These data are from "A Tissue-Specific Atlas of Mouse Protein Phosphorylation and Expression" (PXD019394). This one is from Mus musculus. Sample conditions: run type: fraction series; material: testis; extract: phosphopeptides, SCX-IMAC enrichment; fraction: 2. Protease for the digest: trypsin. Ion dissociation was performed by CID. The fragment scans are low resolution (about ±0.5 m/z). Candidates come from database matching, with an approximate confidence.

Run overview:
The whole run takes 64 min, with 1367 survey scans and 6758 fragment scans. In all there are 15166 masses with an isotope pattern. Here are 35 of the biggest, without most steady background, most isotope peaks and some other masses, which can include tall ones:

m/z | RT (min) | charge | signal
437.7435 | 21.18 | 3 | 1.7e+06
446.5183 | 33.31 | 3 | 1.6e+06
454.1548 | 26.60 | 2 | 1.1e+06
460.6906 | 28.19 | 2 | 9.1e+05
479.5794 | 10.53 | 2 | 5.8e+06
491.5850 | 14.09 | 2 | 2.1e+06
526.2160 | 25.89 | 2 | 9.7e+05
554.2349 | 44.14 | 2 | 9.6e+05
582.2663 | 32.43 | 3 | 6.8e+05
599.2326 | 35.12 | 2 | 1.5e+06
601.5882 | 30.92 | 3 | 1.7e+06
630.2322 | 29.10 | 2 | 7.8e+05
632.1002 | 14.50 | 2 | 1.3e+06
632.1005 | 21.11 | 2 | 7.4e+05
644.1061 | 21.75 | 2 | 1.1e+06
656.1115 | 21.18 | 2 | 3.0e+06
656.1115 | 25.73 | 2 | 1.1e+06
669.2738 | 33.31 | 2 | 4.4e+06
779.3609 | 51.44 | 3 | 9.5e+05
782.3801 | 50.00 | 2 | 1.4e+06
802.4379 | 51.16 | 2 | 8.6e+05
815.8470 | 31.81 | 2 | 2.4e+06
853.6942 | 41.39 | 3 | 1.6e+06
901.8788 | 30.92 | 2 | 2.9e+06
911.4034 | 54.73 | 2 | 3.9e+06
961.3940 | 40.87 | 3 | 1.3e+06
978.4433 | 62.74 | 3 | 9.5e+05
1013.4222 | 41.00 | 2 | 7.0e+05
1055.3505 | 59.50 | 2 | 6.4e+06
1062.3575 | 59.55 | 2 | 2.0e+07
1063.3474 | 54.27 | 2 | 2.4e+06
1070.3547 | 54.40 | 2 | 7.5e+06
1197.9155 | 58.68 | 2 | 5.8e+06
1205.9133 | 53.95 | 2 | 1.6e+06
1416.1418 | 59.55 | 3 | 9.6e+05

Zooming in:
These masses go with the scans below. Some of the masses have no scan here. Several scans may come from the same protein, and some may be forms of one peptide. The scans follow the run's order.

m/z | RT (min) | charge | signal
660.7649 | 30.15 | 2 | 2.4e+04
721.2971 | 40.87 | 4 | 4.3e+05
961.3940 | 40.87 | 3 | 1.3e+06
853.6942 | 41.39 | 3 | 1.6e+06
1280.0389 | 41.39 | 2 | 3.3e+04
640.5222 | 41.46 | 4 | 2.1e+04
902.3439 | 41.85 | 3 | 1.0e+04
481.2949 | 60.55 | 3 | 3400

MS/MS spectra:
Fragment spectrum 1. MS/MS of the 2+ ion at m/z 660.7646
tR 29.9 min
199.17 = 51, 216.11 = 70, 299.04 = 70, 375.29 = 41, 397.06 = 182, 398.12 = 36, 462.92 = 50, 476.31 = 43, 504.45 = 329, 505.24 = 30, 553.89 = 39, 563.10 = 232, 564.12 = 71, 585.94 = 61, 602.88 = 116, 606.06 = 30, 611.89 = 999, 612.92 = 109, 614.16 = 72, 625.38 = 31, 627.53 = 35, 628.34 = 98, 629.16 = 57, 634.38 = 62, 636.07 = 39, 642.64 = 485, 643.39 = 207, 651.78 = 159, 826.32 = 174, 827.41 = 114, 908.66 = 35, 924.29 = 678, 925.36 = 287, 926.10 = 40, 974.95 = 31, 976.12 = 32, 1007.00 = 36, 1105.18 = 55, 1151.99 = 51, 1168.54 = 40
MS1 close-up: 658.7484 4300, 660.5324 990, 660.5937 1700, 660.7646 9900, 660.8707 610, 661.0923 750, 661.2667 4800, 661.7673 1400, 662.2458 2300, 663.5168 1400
Top candidate: SQT[Phospho]PSPS[Phospho]TLSR (40%); alternatively SQT[Phospho]PS[Phospho]PSTLSR (40%); alternatively SQT[Phospho]PSPST[Phospho]LSR (5%); alternatively other (15%)
Annotation, taking the likeliest candidate:
y3: 375.29
y4: 476.31
y5: 643.39
y8: 924.29
y8^2+: 462.92
b2: 216.11
b3: 397.06
y5-18: 625.38
y8-98: 826.32
y9-98^2+: 504.45
b2-17: 199.17
b3-98: 299.04
b5-18: 563.10
prec-98^2+: 611.89
prec-18^2+: 651.78
b3 13C: 398.12
y8 13C: 925.36

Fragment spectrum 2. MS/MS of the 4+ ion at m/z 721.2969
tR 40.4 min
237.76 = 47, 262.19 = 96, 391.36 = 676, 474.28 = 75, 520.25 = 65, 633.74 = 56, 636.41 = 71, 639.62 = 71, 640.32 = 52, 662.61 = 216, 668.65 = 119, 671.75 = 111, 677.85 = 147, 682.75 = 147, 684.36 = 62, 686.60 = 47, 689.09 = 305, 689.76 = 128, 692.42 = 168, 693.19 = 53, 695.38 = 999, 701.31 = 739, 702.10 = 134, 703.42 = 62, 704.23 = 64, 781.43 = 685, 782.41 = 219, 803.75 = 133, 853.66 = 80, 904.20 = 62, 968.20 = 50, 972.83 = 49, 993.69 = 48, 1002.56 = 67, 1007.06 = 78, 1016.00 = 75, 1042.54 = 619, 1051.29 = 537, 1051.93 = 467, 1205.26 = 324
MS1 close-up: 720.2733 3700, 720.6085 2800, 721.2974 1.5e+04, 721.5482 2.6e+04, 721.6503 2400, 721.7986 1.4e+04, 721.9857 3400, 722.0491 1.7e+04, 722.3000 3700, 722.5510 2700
Top candidate: SRS[Phospho]RS[Phospho]PT[Phospho]PPSAAGLGS[Phospho]NSAPPIPDSR (20%); alternatively S[Phospho]RSRS[Phospho]PT[Phospho]PPSAAGLGS[Phospho]NSAPPIPDSR (10%); alternatively SRSRS[Phospho]PT[Phospho]PPS[Phospho]AAGLGS[Phospho]NSAPPIPDSR (10%); alternatively SRS[Phospho]RS[Phospho]PT[Phospho]PPSAAGLGSNS[Phospho]APPIPDSR (5%); alternatively other (55%)
Annotation, taking the likeliest candidate:
y2: 262.19
y4: 474.28
y4^2+: 237.76
y6: 684.36
y7: 781.43
y7^2+: 391.36
y12^2+: 639.62
b11^2+: 682.75
b18^2+: 1016.00
b18^3+: 677.85
b22^2+: 1205.26
b5-98: 636.41
b11-98^2+: 633.74
b18-18^2+: 1007.06
b18-18^3+: 671.75
b19-98^2+: 1002.56
b19-18^2+: 1042.54
b19^3+ or b20-98^3+: 701.31
b19^2+ or b20-98^2+: 1051.29
y7 13C: 782.41

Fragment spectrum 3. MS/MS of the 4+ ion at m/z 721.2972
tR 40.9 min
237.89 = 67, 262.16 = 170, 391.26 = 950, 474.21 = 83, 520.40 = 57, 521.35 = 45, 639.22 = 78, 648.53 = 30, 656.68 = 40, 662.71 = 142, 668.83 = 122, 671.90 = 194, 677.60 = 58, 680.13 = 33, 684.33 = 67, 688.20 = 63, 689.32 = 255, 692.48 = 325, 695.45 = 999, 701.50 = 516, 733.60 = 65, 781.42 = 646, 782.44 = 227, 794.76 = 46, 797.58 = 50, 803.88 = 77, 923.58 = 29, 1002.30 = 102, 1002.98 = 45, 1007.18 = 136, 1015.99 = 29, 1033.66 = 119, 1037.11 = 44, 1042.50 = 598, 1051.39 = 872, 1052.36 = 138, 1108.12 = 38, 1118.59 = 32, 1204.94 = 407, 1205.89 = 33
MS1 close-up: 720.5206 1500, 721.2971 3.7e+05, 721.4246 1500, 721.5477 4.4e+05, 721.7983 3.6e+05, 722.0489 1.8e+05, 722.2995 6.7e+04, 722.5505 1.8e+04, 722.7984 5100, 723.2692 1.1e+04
Top candidate: SRSRS[Phospho]PT[Phospho]PPS[Phospho]AAGLGS[Phospho]NSAPPIPDSR (15%); alternatively SRS[Phospho]RS[Phospho]PT[Phospho]PPSAAGLGS[Phospho]NSAPPIPDSR (15%); alternatively S[Phospho]RSRS[Phospho]PT[Phospho]PPSAAGLGS[Phospho]NSAPPIPDSR (10%); alternatively SRS[Phospho]RS[Phospho]PTPPS[Phospho]AAGLGS[Phospho]NSAPPIPDSR (5%); alternatively other (55%)
Annotation, taking the likeliest candidate:
y2: 262.16
y4: 474.21
y4^2+: 237.89
y6: 684.33
y7: 781.42
y7^2+: 391.26
y12^2+: 639.22
b18^2+: 1015.99
b19^2+: 1051.39
b19^3+: 701.50
b22^2+: 1204.94
b17-98^2+: 923.58
b19-98^2+: 1002.30
b19-18^2+: 1042.50
b19-98^3+: 668.83
b18-18^3+ or b18-17^3+: 671.90
y13^2+ or b19-18^3+: 695.45
y7 13C: 782.44

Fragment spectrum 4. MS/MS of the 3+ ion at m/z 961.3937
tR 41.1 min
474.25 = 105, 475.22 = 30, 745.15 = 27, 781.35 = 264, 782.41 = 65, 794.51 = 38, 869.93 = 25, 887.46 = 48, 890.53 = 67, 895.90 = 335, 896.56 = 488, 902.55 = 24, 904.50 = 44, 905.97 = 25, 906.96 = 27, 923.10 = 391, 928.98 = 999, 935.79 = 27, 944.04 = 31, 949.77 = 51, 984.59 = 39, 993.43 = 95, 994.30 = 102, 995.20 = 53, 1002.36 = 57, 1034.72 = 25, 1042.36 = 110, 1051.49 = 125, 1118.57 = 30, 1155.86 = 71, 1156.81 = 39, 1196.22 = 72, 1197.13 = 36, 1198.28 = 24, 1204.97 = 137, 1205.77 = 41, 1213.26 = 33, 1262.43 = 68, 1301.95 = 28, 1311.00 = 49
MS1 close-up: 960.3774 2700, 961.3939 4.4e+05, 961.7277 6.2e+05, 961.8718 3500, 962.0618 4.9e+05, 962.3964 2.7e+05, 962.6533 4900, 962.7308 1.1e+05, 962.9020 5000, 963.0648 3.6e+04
Top candidate: S[Phospho]RS[Phospho]RS[Phospho]PTPPSAAGLGSNS[Phospho]APPIPDSR (10%); alternatively S[Phospho]RS[Phospho]RS[Phospho]PTPPSAAGLGS[Phospho]NSAPPIPDSR (10%); alternatively S[Phospho]RS[Phospho]RS[Phospho]PT[Phospho]PPSAAGLGSNSAPPIPDSR (5%); alternatively SRS[Phospho]RS[Phospho]PT[Phospho]PPSAAGLGSNS[Phospho]APPIPDSR (5%); alternatively other (70%)
Annotation, taking the likeliest candidate:
y4: 474.25
y7: 781.35
y22^2+: 1118.57
b19^2+: 1051.49
b24^2+: 1311.00
b7-18: 994.30
b19-18^2+: 1042.36
b22-98^2+: 1155.86
b22^2+ or b23-98^2+: 1204.97
prec-98^3+: 928.98
y4 13C: 475.22
y7 13C: 782.41

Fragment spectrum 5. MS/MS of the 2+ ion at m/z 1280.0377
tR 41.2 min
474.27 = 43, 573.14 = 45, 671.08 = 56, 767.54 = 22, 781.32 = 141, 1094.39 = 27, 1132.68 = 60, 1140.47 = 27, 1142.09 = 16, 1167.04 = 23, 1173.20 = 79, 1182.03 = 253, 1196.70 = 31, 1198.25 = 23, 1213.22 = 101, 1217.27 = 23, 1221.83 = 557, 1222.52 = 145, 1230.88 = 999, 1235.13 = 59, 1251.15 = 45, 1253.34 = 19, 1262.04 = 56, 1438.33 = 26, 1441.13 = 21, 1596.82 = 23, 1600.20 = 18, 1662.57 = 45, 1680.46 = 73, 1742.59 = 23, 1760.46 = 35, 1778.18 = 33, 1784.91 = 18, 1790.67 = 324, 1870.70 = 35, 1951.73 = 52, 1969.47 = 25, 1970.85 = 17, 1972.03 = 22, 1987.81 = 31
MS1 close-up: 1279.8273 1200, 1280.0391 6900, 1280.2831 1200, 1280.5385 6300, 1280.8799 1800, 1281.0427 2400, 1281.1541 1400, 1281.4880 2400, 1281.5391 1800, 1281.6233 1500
Top candidate: S[Phospho]RS[Phospho]PT[Phospho]PPSAAGLGSNSAPPIPDSR (85%); alternatively other (15%)
Annotation:
y4: 474.27
y7: 781.32
y11: 1140.47
y17: 1596.82
y19: 1790.67
y23^2+: 1196.70
y21-98: 1970.85
b5-98: 671.08
b10-98: 1094.39
b17-98: 1680.46
b17-18: 1760.46
b20-98: 1987.81
prec-98^2+: 1230.88

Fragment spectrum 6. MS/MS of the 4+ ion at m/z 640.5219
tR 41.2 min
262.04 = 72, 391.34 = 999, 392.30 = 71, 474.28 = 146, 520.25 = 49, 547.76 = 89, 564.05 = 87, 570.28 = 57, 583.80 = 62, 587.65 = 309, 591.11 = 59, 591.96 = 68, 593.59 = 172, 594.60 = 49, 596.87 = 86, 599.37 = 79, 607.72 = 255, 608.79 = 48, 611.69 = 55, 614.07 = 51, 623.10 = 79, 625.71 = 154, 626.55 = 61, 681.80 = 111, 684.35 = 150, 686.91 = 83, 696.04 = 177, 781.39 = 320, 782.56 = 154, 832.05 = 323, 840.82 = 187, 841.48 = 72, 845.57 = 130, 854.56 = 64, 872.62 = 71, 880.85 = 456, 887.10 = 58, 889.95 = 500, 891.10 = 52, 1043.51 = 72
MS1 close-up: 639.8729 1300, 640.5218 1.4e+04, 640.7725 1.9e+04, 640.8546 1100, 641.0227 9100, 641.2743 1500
Top candidate: SRS[Phospho]PT[Phospho]PPS[Phospho]AAGLGSNSAPPIPDSR (55%); alternatively S[Phospho]RSPT[Phospho]PPS[Phospho]AAGLGSNSAPPIPDSR (10%); alternatively S[Phospho]RS[Phospho]PTPPS[Phospho]AAGLGSNSAPPIPDSR (10%); alternatively S[Phospho]RS[Phospho]PT[Phospho]PPSAAGLGSNSAPPIPDSR (5%); alternatively other (20%)
Annotation, taking the likeliest candidate:
y2: 262.04
y4: 474.28
y7: 781.39
y7^2+: 391.34
y12^2+: 599.37
b10^2+: 596.87
b12^2+: 681.80
b16^2+: 854.56
b17^2+: 889.95
y5-17: 570.28
y19-98^2+: 887.10
b10-98^2+: 547.76
b16-18^2+: 845.57
b17-98^2+: 840.82
b17-18^2+: 880.85
y6 or y14^2+: 684.35
y7 13C: 782.56

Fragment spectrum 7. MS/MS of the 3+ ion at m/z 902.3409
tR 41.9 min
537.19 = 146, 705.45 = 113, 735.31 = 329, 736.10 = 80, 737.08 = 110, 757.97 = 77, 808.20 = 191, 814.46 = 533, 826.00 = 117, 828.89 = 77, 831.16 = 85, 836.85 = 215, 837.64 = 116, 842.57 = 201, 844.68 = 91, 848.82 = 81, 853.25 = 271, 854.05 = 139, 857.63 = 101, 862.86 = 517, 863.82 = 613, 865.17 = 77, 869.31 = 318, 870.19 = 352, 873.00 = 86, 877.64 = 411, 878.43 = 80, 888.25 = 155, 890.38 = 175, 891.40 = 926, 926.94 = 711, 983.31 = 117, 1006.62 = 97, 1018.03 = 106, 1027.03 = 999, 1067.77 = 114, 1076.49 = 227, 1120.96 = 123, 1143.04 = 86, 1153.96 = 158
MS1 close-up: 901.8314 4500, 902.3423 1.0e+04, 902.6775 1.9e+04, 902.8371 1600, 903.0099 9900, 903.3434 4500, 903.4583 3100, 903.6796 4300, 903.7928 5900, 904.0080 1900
Top candidate: ASS[Phospho]DIVSLAGPSAGPC[Carbamidomethyl]S[Phospho]SEGGC[Carbamidomethyl]S[Phospho]RR (15%); alternatively ASS[Phospho]DIVSLAGPSAGPC[Carbamidomethyl]SS[Phospho]EGGC[Carbamidomethyl]S[Phospho]RR (15%); alternatively AS[Phospho]SDIVSLAGPSAGPC[Carbamidomethyl]S[Phospho]SEGGC[Carbamidomethyl]S[Phospho]RR (15%); alternatively ASS[Phospho]DIVSLAGPSAGPC[Carbamidomethyl]S[Phospho]S[Phospho]EGGC[Carbamidomethyl]SRR (15%); alternatively other (40%)
Annotation, taking the likeliest candidate:
y12^2+: 735.31
y14^2+: 814.46
y15^2+: 862.86
y16^2+: 891.40
y17^2+: 926.94
y18^2+: 983.31
y19^2+: 1027.03
y20^2+: 1076.49
b8: 853.25
y8-98: 890.38
y16-98^2+: 842.57
prec-98^3+: 869.31

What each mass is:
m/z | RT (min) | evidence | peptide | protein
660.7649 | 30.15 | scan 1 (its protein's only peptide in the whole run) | SQT[Phospho]PSPS[Phospho]TLSR (site uncertain) | Ralgapa1 (rests on one peptide)
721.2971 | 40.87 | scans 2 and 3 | SRS[Phospho]RS[Phospho]PT[Phospho]PPSAAGLGS[Phospho]NSAPPIPDSR (only a guess) | Cherp, if the peptide is right
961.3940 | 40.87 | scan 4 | S[Phospho]RS[Phospho]RS[Phospho]PTPPSAAGLGSNS[Phospho]APPIPDSR (only a guess) | Cherp, if the peptide is right
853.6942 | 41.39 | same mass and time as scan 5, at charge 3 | S[Phospho]RS[Phospho]PT[Phospho]PPSAAGLGSNSAPPIPDSR | Cherp
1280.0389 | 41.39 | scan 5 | S[Phospho]RS[Phospho]PT[Phospho]PPSAAGLGSNSAPPIPDSR | Cherp
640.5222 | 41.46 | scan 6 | SRS[Phospho]PT[Phospho]PPS[Phospho]AAGLGSNSAPPIPDSR (uncertain) | Cherp, if the peptide is right
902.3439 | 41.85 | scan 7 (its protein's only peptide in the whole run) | ASS[Phospho]DIVSLAGPSAGPC[Carbamidomethyl]S[Phospho]SEGGC[Carbamidomethyl]S[Phospho]RR (only a guess) | Fam110a, if the peptide is right (rests on one peptide)
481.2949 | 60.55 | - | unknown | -